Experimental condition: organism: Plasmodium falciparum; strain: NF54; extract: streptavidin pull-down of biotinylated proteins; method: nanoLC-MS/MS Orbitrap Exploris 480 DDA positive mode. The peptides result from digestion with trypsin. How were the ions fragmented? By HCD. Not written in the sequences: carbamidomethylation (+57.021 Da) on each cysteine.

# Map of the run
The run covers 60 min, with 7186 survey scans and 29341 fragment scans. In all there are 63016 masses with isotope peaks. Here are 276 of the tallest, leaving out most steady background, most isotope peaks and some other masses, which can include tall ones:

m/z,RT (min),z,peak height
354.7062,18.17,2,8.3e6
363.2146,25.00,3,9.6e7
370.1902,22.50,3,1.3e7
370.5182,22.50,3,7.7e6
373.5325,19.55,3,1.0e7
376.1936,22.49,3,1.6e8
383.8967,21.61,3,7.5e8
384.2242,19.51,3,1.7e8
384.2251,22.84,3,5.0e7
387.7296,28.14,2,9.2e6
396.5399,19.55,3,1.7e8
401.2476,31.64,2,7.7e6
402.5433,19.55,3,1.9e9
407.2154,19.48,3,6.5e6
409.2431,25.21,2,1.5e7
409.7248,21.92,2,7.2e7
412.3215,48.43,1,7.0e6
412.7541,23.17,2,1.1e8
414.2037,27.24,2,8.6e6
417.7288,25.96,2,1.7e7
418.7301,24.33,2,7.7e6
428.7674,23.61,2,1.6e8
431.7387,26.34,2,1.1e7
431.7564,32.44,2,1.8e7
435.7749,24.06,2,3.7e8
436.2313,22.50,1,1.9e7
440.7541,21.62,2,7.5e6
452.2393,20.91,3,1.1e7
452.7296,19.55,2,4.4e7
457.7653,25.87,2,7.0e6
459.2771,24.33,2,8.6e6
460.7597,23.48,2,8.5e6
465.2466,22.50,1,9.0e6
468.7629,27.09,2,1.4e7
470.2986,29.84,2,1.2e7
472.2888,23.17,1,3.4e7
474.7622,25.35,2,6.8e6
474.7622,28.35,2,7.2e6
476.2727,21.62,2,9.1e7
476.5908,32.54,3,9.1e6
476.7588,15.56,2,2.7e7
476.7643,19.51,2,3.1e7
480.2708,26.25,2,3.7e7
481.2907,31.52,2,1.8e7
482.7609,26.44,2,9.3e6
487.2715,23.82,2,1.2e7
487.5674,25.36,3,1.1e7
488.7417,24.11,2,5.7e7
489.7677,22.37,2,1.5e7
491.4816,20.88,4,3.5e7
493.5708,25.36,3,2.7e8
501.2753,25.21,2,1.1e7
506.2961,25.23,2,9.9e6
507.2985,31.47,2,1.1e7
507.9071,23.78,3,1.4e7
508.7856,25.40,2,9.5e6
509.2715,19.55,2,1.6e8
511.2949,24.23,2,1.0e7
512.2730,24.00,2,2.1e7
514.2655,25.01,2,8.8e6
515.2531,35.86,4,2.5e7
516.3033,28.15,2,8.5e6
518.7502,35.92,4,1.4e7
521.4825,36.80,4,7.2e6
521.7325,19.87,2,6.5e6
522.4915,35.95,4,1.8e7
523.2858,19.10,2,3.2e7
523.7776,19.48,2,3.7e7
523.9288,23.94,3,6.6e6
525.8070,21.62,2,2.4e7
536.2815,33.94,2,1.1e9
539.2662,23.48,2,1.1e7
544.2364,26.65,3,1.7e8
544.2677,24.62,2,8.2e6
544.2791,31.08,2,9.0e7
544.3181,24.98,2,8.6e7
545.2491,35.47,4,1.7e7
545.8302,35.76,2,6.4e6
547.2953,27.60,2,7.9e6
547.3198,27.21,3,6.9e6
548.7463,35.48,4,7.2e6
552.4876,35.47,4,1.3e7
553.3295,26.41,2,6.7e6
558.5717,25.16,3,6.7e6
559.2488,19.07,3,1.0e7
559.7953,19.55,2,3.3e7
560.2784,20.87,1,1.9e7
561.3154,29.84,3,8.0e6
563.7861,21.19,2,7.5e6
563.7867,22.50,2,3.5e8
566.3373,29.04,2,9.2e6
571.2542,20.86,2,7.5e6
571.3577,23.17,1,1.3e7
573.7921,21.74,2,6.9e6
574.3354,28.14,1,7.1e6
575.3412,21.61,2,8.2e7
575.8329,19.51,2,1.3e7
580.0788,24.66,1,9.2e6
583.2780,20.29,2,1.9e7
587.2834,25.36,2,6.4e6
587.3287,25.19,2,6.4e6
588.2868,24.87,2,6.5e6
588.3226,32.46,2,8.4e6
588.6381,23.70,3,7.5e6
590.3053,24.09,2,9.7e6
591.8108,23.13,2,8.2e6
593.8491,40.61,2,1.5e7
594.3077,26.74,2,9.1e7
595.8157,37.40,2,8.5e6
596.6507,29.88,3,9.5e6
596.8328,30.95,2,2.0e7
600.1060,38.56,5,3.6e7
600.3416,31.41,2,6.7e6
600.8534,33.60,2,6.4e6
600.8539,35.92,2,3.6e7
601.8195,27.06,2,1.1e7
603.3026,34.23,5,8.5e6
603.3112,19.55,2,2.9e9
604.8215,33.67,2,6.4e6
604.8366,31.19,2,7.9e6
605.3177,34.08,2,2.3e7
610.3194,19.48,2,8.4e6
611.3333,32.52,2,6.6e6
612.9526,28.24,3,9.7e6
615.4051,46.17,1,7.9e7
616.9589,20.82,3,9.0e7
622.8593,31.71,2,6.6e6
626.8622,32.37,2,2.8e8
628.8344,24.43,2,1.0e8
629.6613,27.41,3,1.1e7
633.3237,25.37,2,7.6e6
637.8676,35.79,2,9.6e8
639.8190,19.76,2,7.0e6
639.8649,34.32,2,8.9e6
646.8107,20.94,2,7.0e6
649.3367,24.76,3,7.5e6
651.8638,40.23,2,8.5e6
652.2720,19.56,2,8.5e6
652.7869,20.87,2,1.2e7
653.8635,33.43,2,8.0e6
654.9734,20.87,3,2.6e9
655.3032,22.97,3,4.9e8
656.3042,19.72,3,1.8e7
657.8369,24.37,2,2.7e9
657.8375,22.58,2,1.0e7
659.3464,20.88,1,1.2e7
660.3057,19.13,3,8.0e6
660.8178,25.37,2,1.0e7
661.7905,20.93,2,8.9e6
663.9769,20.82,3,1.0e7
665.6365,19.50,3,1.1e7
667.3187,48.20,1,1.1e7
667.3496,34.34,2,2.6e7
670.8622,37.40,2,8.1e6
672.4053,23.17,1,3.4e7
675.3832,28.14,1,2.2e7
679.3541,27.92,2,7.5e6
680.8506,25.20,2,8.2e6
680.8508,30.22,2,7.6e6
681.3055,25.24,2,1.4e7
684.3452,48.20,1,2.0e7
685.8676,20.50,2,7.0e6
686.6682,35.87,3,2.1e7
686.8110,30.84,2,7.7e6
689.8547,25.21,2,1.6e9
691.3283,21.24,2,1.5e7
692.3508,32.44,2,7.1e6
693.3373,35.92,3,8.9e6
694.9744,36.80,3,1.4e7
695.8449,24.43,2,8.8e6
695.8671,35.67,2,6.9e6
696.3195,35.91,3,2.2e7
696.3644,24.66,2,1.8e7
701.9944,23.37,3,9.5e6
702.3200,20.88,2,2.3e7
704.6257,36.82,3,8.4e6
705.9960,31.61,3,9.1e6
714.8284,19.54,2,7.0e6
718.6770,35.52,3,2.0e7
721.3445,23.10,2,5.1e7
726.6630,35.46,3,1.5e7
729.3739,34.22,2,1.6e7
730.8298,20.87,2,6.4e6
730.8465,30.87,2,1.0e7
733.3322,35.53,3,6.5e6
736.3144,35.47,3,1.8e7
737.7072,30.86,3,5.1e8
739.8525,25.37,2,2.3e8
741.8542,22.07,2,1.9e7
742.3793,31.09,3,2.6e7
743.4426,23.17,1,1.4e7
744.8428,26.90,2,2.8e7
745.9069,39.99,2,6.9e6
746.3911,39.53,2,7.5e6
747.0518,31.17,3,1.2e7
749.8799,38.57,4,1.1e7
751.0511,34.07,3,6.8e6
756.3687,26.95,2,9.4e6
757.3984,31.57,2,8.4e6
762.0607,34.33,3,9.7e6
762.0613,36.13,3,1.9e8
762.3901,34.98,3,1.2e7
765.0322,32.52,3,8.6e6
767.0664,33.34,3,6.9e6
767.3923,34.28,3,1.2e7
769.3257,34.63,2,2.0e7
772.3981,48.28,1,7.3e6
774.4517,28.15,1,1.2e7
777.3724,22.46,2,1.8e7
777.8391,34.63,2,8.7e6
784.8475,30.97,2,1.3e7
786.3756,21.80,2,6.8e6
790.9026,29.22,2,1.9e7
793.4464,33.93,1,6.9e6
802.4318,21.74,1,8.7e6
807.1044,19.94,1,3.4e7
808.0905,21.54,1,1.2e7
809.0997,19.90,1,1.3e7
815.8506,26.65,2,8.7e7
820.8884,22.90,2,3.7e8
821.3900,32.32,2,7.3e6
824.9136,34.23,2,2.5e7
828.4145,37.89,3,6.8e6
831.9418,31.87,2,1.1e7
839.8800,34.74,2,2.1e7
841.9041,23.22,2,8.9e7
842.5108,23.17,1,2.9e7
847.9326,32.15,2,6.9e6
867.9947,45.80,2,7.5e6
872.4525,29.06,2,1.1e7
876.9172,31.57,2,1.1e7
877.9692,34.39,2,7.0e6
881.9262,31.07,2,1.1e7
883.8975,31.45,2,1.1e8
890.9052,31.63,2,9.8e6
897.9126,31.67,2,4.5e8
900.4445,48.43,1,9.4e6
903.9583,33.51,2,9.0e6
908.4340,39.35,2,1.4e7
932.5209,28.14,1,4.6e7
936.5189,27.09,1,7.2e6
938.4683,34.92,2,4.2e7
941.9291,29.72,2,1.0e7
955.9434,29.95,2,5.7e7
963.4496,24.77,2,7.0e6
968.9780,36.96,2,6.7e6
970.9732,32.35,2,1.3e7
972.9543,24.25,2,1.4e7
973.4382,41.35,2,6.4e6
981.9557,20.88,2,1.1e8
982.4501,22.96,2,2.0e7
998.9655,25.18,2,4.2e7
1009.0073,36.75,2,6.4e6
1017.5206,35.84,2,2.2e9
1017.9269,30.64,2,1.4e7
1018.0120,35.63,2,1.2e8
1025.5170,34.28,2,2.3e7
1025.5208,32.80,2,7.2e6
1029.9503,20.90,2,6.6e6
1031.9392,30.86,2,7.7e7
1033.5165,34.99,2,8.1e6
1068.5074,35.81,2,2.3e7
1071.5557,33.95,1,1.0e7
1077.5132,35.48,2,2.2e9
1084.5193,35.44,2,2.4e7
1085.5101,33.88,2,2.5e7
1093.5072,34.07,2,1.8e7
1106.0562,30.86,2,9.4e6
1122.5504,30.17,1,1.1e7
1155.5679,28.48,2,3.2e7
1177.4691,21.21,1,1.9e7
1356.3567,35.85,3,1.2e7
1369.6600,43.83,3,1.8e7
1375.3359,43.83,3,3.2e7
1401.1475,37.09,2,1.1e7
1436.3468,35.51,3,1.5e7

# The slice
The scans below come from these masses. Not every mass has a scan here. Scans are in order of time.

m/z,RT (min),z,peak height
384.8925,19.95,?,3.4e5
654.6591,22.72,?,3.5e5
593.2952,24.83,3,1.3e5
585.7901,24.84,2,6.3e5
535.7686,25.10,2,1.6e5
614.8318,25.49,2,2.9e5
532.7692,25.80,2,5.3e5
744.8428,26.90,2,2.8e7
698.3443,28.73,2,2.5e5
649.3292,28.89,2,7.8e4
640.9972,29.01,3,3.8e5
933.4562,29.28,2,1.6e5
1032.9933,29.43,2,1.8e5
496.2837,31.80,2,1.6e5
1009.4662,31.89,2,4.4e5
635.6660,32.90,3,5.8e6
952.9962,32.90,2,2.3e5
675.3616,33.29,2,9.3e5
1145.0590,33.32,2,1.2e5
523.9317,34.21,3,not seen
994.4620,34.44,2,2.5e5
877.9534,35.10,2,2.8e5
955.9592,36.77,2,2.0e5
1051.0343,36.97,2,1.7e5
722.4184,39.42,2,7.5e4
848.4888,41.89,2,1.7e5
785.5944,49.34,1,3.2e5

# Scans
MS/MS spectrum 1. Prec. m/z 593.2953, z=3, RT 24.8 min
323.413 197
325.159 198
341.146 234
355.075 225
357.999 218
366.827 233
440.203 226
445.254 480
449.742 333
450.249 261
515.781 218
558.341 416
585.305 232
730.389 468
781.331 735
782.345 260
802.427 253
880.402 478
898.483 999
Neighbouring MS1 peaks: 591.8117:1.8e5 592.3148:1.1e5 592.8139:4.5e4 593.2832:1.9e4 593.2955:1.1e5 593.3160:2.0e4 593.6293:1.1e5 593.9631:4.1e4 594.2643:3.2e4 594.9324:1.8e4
Suggested sequence: HIGPCTDVPAGDIGVGGR - fairly confident
Labelled peaks: [(445.254, "y5"), (558.341, "y6"), (730.389, "y8"), (898.483, "y10"), (449.742, "y10^2"), (781.331, "b7"), (880.402, "b8"), (341.146, "internal PAGD")]

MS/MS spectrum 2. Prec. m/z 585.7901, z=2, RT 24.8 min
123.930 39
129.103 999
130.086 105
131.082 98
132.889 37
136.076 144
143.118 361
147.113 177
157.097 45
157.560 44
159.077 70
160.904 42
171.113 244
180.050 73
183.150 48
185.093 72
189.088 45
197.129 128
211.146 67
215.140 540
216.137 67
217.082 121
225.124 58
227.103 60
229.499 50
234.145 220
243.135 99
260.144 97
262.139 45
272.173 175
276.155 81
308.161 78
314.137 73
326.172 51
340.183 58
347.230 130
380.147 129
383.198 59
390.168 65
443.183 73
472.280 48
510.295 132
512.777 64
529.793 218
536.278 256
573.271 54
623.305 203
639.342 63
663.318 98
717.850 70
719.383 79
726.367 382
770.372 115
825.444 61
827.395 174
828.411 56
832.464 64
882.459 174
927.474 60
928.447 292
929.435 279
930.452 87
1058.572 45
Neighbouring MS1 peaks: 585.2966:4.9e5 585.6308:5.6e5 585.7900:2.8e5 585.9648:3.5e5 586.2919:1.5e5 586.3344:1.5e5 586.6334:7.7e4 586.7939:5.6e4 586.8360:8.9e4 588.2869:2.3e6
Suggested sequence: EITGFSPYEK - confident
Labelled peaks: [(147.113, "y1"), (276.155, "y2"), (536.278, "y4"), (623.305, "y5"), (770.372, "y6"), (827.395, "y7"), (928.447, "y8"), (243.135, "b2"), (129.103, "y1-H2O"), (130.086, "y1-NH3"), (225.124, "b2-H2O"), (326.172, "b3-H2O"), (383.198, "b4-H2O"), (215.140, "a2"), (390.168, "internal PYE"), (136.076, "imm(Y)")]
Likely also present: VAMKPSEEGVSEYLSK [z=3] - b2 171.113, y2 234.145, y3 347.230, y4 510.295, y6 726.367, y8 882.459

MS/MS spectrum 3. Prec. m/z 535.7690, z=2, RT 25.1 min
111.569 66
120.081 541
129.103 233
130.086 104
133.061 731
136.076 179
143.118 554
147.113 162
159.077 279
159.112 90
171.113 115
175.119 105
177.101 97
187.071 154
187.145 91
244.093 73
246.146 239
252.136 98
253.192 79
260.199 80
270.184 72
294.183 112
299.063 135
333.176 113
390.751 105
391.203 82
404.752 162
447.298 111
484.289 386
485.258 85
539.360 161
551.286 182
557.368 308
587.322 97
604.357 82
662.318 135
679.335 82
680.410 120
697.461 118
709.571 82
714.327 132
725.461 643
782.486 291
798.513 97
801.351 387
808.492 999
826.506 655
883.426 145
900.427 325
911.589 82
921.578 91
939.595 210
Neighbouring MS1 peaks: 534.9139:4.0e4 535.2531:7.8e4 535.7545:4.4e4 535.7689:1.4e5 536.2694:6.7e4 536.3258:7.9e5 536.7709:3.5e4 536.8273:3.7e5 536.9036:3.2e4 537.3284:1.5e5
Suggested sequence: GIVSNDFYR - confident
Labelled peaks: [(175.119, "y1"), (485.258, "y3"), (714.327, "y5"), (801.351, "y6"), (900.427, "y7"), (171.113, "b2"), (270.184, "b3"), (143.118, "a2"), (120.081, "imm(F)"), (136.076, "imm(Y)")]

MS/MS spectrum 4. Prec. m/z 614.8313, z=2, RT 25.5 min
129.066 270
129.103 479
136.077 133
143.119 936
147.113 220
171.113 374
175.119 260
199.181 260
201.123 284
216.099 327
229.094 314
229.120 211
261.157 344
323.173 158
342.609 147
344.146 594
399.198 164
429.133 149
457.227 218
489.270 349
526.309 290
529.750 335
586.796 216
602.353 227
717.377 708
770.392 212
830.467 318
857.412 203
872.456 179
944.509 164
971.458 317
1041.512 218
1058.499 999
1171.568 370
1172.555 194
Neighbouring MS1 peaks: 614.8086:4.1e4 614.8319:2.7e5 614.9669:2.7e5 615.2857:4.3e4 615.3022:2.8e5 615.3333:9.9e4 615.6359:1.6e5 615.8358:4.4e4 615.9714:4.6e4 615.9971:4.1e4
Suggested sequence: AVNNIDIDINK - confident
Labelled peaks: [(147.113, "y1"), (261.157, "y2"), (489.270, "y4"), (602.353, "y5"), (717.377, "y6"), (830.467, "y7"), (944.509, "y8"), (171.113, "b2"), (399.198, "b4"), (129.103, "y1-H2O"), (143.119, "a2"), (344.146, "internal DID")]
Likely also present: TNDDLLLSNSEDHTIR [z=3] - y1 175.119, b2 216.099, y4 526.309, y7 857.412, y8 971.458, y10 1171.568

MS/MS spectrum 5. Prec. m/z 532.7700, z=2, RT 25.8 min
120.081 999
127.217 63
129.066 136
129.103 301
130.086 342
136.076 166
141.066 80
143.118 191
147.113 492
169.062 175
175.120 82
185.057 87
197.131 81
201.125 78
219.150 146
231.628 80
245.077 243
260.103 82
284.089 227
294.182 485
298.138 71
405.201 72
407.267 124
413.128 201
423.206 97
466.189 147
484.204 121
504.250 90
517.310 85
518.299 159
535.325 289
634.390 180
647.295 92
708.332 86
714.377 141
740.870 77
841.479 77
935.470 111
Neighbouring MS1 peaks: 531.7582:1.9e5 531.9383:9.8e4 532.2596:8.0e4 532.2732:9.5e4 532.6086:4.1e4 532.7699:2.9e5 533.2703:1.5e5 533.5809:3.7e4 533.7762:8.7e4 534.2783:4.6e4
Suggested sequence: EGDEVQIFK - confident
Labelled peaks: [(147.113, "y1"), (294.182, "y2"), (407.267, "y3"), (535.325, "y4"), (634.390, "y5"), (129.103, "y1-H2O"), (130.086, "y1-NH3"), (518.299, "y4-NH3"), (169.062, "b2-H2O"), (284.089, "b3-H2O"), (413.128, "b4-H2O"), (245.077, "internal DE"), (120.081, "imm(F)")]

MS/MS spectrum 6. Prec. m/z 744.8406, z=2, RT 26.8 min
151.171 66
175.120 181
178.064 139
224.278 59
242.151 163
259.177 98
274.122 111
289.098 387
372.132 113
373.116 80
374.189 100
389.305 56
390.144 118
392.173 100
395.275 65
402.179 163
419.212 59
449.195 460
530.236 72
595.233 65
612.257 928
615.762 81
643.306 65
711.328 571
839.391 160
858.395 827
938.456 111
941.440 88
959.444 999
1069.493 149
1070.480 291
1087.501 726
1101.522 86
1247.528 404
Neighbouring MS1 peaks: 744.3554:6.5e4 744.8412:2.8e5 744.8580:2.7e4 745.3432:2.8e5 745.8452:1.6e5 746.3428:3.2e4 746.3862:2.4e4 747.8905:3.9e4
Suggested sequence: QCLQGPCRPGCR - leaning
Labelled peaks: [(175.120, "y1"), (392.173, "y3"), (959.444, "y8"), (1087.501, "y9"), (289.098, "b2"), (402.179, "b3"), (530.236, "b4"), (1070.480, "y9-NH3"), (374.189, "a3")]

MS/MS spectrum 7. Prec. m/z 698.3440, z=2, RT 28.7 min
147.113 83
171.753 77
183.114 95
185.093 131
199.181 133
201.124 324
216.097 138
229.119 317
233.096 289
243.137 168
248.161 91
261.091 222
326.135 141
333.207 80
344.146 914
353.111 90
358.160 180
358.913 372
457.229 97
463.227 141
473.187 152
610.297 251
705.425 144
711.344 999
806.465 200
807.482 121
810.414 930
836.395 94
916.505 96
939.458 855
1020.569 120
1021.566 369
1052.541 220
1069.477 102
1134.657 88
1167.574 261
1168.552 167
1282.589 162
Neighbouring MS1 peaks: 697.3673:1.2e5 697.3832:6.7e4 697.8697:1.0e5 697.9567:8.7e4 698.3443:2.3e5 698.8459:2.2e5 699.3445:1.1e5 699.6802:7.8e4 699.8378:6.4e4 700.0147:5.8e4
Suggested sequence: LDDLEVTFNSSR - confident
Labelled peaks: [(463.227, "y4"), (610.297, "y5"), (711.344, "y6"), (810.414, "y7"), (939.458, "y8"), (1052.541, "y9"), (1167.574, "y10"), (1282.589, "y11"), (229.119, "b2"), (344.146, "b3"), (457.229, "b4"), (326.135, "b3-H2O"), (201.124, "a2"), (243.137, "internal LE"), (358.160, "internal DLE"), (473.187, "internal DDLE")]

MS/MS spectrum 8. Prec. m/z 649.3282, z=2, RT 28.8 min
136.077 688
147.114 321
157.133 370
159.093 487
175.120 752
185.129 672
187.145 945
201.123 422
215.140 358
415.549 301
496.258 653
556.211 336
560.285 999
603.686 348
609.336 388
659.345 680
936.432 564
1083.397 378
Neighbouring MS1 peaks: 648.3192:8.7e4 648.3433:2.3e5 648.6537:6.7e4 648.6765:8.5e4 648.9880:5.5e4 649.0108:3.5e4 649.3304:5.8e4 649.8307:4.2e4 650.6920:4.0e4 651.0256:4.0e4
Suggested sequence: LALDM(+15.99)EISAYR - fairly confident
Labelled peaks: [(175.120, "y1"), (496.258, "y4"), (609.336, "y5"), (185.129, "b2"), (560.285, "b5"), (157.133, "a2"), (136.077, "imm(Y)")]

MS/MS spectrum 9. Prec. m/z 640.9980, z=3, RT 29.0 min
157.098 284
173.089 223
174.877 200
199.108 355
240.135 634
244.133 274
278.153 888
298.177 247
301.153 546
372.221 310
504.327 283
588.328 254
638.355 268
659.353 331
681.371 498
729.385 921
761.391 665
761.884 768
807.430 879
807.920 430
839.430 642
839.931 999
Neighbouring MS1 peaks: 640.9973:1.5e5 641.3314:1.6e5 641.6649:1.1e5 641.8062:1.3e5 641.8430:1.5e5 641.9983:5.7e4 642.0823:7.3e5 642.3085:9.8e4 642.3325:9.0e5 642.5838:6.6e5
Suggested sequence: SGVGVCSVGVM(+15.99)RPDLIMK - fairly confident
Labelled peaks: [(278.153, "y2"), (504.327, "y4"), (588.328, "y10^2"), (681.371, "y12^2"), (761.391, "y13^2"), (839.430, "y15^2"), (244.133, "b3"), (301.153, "b4"), (729.385, "y13-CH4SO^2"), (839.931, "y15^2+i")]

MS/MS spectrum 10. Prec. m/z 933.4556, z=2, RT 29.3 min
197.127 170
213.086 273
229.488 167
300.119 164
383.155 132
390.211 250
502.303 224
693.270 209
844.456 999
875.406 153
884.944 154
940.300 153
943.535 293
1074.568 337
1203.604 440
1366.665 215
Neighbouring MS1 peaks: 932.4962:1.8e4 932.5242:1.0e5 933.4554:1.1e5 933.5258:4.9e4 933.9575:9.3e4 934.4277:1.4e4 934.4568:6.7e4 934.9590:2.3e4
Suggested sequence: VPDSTYEMVGGLDQQVK - fairly confident
Labelled peaks: [(502.303, "y4"), (844.456, "y8"), (943.535, "y9"), (1074.568, "y10"), (1203.604, "y11"), (1366.665, "y12"), (197.127, "b2"), (875.406, "y16-NH3^2"), (213.086, "internal PD"), (300.119, "internal PDS")]

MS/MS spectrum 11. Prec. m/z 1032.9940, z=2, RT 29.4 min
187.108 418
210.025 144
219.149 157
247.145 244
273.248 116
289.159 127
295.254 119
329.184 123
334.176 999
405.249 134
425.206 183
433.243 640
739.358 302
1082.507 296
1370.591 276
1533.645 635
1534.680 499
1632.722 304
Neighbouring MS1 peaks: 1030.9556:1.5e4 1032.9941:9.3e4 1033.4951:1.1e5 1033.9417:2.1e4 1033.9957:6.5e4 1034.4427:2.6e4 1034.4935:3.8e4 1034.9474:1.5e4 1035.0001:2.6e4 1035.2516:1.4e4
Suggested sequence: SVFVVYCQGSAQSNIYDK - fairly confident
Labelled peaks: [(425.206, "y3"), (739.358, "y6"), (1082.507, "y10"), (1370.591, "y12"), (1533.645, "y13"), (1632.722, "y14"), (187.108, "b2"), (334.176, "b3"), (433.243, "b4"), (405.249, "a4"), (219.149, "internal VF-CO"), (247.145, "internal VF")]

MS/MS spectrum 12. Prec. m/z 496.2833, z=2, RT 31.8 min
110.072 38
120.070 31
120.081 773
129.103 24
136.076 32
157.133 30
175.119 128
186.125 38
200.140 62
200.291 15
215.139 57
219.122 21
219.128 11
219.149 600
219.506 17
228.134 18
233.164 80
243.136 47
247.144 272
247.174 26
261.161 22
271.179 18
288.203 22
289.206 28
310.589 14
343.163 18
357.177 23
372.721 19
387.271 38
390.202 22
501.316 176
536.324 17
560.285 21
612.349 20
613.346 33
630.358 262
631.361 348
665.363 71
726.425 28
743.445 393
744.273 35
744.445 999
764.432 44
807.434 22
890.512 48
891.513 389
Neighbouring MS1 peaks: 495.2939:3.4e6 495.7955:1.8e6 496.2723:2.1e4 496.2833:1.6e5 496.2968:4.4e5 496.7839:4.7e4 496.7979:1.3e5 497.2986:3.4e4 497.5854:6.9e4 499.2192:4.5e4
Suggested sequence: TFLENIVR - fairly confident
Labelled peaks: [(175.119, "y1"), (387.271, "y3"), (501.316, "y4"), (630.358, "y5"), (743.445, "y6"), (890.512, "y7"), (612.349, "y5-H2O"), (357.177, "internal LEN"), (390.202, "internal FLE"), (120.081, "imm(F)")]

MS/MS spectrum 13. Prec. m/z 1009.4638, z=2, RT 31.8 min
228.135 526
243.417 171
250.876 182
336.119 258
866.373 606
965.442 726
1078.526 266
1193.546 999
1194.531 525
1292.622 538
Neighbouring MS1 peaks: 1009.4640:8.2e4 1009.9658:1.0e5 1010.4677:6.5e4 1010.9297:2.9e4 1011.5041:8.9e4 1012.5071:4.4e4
Suggested sequence: LNYGDYVDIVCDSTQQK - fairly confident
Labelled peaks: [(866.373, "y7"), (965.442, "y8"), (1078.526, "y9"), (1193.546, "y10"), (1292.622, "y11"), (228.135, "b2"), (336.119, "internal YGD")]

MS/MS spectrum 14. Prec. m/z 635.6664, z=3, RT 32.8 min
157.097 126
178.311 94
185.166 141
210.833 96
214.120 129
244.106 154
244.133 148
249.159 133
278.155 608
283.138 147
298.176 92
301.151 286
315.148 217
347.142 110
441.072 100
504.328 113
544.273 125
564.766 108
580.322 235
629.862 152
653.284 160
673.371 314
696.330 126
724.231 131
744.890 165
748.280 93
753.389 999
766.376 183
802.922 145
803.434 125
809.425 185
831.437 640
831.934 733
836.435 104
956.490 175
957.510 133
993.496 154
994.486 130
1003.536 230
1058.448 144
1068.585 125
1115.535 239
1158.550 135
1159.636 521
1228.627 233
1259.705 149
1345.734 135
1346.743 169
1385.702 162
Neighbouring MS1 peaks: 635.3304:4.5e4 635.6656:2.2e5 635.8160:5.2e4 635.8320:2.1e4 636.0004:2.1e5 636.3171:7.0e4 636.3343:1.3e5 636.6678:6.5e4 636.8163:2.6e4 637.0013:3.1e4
Against scan 9, this peptide measures about 15.99 Da lighter. Shared peaks include scan 9's b3, b4, y2 and y4. Moved by the same mass, divided by the ion's charge: that scan's y10^2 to 580.322, y12^2 to 673.371, y13^2 to 753.389, y15^2 to 831.437.
Suggested sequence: SGVGVCSVGVMRPDLIMK - confident
Labelled peaks: [(278.155, "y2"), (504.328, "y4"), (1003.536, "y8"), (1159.636, "y10"), (580.322, "y10^2"), (629.862, "y11^2"), (1345.734, "y12"), (673.371, "y12^2"), (753.389, "y13^2"), (802.922, "y14^2"), (831.437, "y15^2"), (244.133, "b3"), (301.151, "b4"), (283.138, "b4-H2O"), (157.097, "internal GV"), (214.120, "internal GVG"), (347.142, "internal VCS"), (831.934, "y15^2+i"), (1346.743, "y12+i")]

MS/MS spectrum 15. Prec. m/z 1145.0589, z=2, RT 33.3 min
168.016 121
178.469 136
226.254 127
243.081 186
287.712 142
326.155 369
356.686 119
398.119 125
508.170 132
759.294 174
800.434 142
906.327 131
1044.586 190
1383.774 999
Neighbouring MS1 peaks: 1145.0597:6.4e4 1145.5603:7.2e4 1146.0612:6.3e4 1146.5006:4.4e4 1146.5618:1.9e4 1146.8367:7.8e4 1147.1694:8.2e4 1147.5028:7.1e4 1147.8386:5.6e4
Suggested sequence: DSEGSESDVPKDKVKPFPDGR - tentative
Labelled peaks: [(1383.774, "y12"), (906.327, "b9")]

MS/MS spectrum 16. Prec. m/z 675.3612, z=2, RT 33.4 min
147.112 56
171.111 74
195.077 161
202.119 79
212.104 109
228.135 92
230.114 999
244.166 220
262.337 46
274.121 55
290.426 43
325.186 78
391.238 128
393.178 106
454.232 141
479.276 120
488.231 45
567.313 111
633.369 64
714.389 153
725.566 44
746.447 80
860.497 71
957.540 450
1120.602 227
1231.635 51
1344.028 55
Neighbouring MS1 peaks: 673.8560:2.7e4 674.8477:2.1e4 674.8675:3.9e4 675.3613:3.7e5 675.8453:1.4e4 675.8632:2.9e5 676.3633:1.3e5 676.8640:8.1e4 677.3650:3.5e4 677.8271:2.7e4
Suggested sequence: TQYPNIEIFPK - confident
Labelled peaks: [(147.112, "y1"), (244.166, "y2"), (391.238, "y3"), (633.369, "y5"), (746.447, "y6"), (860.497, "y7"), (957.540, "y8"), (479.276, "y8^2"), (1120.602, "y9"), (230.114, "b2"), (393.178, "b3"), (1231.635, "y10-NH3"), (212.104, "b2-H2O"), (202.119, "a2"), (228.135, "internal NI"), (325.186, "internal PNI"), (454.232, "internal PNIE"), (567.313, "internal PNIEI"), (714.389, "internal PNIEIF")]

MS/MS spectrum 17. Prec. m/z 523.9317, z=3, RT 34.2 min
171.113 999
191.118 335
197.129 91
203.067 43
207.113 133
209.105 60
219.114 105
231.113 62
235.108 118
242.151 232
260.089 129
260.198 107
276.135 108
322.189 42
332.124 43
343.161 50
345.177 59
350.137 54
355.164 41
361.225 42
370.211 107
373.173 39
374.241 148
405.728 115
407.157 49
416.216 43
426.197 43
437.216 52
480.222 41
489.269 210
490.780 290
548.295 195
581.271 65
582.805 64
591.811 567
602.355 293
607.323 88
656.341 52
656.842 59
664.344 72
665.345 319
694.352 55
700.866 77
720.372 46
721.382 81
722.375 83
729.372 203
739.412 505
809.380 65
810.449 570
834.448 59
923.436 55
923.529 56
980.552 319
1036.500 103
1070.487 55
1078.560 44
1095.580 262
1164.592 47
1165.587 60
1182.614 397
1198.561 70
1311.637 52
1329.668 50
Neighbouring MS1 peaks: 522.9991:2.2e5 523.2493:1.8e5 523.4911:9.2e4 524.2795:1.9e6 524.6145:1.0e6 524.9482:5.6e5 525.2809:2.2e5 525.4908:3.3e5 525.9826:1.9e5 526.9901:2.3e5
Suggested sequence: unidentified

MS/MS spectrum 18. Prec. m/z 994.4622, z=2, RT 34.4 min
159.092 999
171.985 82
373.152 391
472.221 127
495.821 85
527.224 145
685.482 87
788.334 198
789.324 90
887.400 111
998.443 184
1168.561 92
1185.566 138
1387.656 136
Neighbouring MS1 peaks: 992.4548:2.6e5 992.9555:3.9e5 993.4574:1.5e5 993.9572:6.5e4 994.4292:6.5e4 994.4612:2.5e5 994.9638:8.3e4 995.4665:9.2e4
Suggested sequence: DAWVETTGLQVFNHNEQ - fairly confident
Labelled peaks: [(527.224, "y4"), (788.334, "y6"), (887.400, "y7"), (1185.566, "y10"), (1387.656, "y12"), (373.152, "b3"), (472.221, "b4"), (998.443, "y8-NH3"), (1168.561, "y10-NH3"), (159.092, "imm(W)")]

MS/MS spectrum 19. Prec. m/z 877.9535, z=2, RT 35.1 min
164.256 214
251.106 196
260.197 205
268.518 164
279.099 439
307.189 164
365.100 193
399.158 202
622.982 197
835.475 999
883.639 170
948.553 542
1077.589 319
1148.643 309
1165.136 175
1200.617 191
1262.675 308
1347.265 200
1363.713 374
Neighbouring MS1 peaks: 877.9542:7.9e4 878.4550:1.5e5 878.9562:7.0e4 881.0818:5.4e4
Suggested sequence: YDITNAEIGFNSGLIK - confident
Labelled peaks: [(260.197, "y2"), (835.475, "y8"), (948.553, "y9"), (1077.589, "y10"), (1148.643, "y11"), (1262.675, "y12"), (1363.713, "y13"), (279.099, "b2"), (251.106, "a2")]

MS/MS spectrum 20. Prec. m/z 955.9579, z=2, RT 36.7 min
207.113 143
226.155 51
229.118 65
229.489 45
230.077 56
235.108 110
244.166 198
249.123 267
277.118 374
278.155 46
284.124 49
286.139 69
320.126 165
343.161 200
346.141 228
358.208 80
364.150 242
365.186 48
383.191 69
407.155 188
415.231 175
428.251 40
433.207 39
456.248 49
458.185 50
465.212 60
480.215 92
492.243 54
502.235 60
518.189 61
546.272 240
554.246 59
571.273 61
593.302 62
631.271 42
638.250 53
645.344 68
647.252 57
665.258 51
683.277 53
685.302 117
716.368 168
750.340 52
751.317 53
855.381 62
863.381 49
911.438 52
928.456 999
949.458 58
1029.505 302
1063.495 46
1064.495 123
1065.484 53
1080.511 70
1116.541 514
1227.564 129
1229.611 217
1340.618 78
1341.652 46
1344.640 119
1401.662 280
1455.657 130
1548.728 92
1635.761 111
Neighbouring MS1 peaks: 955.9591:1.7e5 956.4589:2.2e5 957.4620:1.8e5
Suggested sequence: IDNLDLYDENIIDSMK - fairly confident
Labelled peaks: [(278.155, "y2"), (365.186, "y3"), (480.215, "y4"), (593.302, "y5"), (949.458, "y8"), (1064.495, "y9"), (1227.564, "y10"), (1340.618, "y11"), (1455.657, "y12"), (229.118, "b2"), (343.161, "b3"), (456.248, "b4"), (571.273, "b5"), (554.246, "b5-NH3"), (428.251, "a4")]

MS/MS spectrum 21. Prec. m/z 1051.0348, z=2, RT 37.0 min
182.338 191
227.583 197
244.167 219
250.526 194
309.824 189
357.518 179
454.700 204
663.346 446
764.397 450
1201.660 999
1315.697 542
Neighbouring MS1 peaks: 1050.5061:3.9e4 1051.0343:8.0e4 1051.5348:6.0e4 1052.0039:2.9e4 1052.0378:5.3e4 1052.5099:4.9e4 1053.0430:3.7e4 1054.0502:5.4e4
Suggested sequence: INDSNEINPLNITPLYDR - tentative
Labelled peaks: [(663.346, "y5"), (764.397, "y6"), (1201.660, "y10"), (1315.697, "y11")]

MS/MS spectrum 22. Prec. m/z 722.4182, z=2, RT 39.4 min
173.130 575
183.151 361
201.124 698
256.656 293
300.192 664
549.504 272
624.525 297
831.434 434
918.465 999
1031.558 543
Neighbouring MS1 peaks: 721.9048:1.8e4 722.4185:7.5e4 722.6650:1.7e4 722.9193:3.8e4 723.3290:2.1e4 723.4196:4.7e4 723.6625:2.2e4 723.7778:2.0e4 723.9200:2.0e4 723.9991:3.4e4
Suggested sequence: SLVLISPMISVER - fairly confident
Labelled peaks: [(831.434, "y7"), (918.465, "y8"), (1031.558, "y9"), (201.124, "b2"), (300.192, "b3"), (173.130, "a2")]

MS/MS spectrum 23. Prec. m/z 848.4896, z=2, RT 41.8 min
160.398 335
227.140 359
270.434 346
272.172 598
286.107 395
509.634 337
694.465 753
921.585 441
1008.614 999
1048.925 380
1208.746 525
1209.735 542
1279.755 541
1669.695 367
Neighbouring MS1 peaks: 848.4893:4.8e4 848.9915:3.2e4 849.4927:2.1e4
Suggested sequence: SESIASLSNIPLLVPR - fairly confident
Labelled peaks: [(272.172, "y2"), (694.465, "y6"), (921.585, "y8"), (1008.614, "y9"), (1208.746, "y11"), (1279.755, "y12"), (286.107, "b3-H2O")]

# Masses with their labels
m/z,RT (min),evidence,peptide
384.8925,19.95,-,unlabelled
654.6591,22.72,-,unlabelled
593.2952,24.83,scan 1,HIGPCTDVPAGDIGVGGR
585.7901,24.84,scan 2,EITGFSPYEK
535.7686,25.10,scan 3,GIVSNDFYR
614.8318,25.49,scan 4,AVNNIDIDINK
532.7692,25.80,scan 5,EGDEVQIFK
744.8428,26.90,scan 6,QCLQGPCRPGCR (uncertain)
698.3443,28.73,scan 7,LDDLEVTFNSSR
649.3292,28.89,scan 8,LALDM(+15.99)EISAYR
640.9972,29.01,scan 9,SGVGVCSVGVM(+15.99)RPDLIMK
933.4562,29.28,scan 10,VPDSTYEMVGGLDQQVK
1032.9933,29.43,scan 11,SVFVVYCQGSAQSNIYDK
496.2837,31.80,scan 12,TFLENIVR
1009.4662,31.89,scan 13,LNYGDYVDIVCDSTQQK
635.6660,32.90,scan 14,SGVGVCSVGVMRPDLIMK
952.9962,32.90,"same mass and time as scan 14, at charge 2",SGVGVCSVGVMRPDLIMK
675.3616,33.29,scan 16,TQYPNIEIFPK
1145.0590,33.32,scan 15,DSEGSESDVPKDKVKPFPDGR (uncertain)
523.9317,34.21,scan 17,unlabelled
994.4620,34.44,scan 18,DAWVETTGLQVFNHNEQ
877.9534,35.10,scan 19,YDITNAEIGFNSGLIK
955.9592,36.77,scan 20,IDNLDLYDENIIDSMK
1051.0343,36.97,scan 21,INDSNEINPLNITPLYDR (uncertain)
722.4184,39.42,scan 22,SLVLISPMISVER
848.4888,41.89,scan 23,SESIASLSNIPLLVPR
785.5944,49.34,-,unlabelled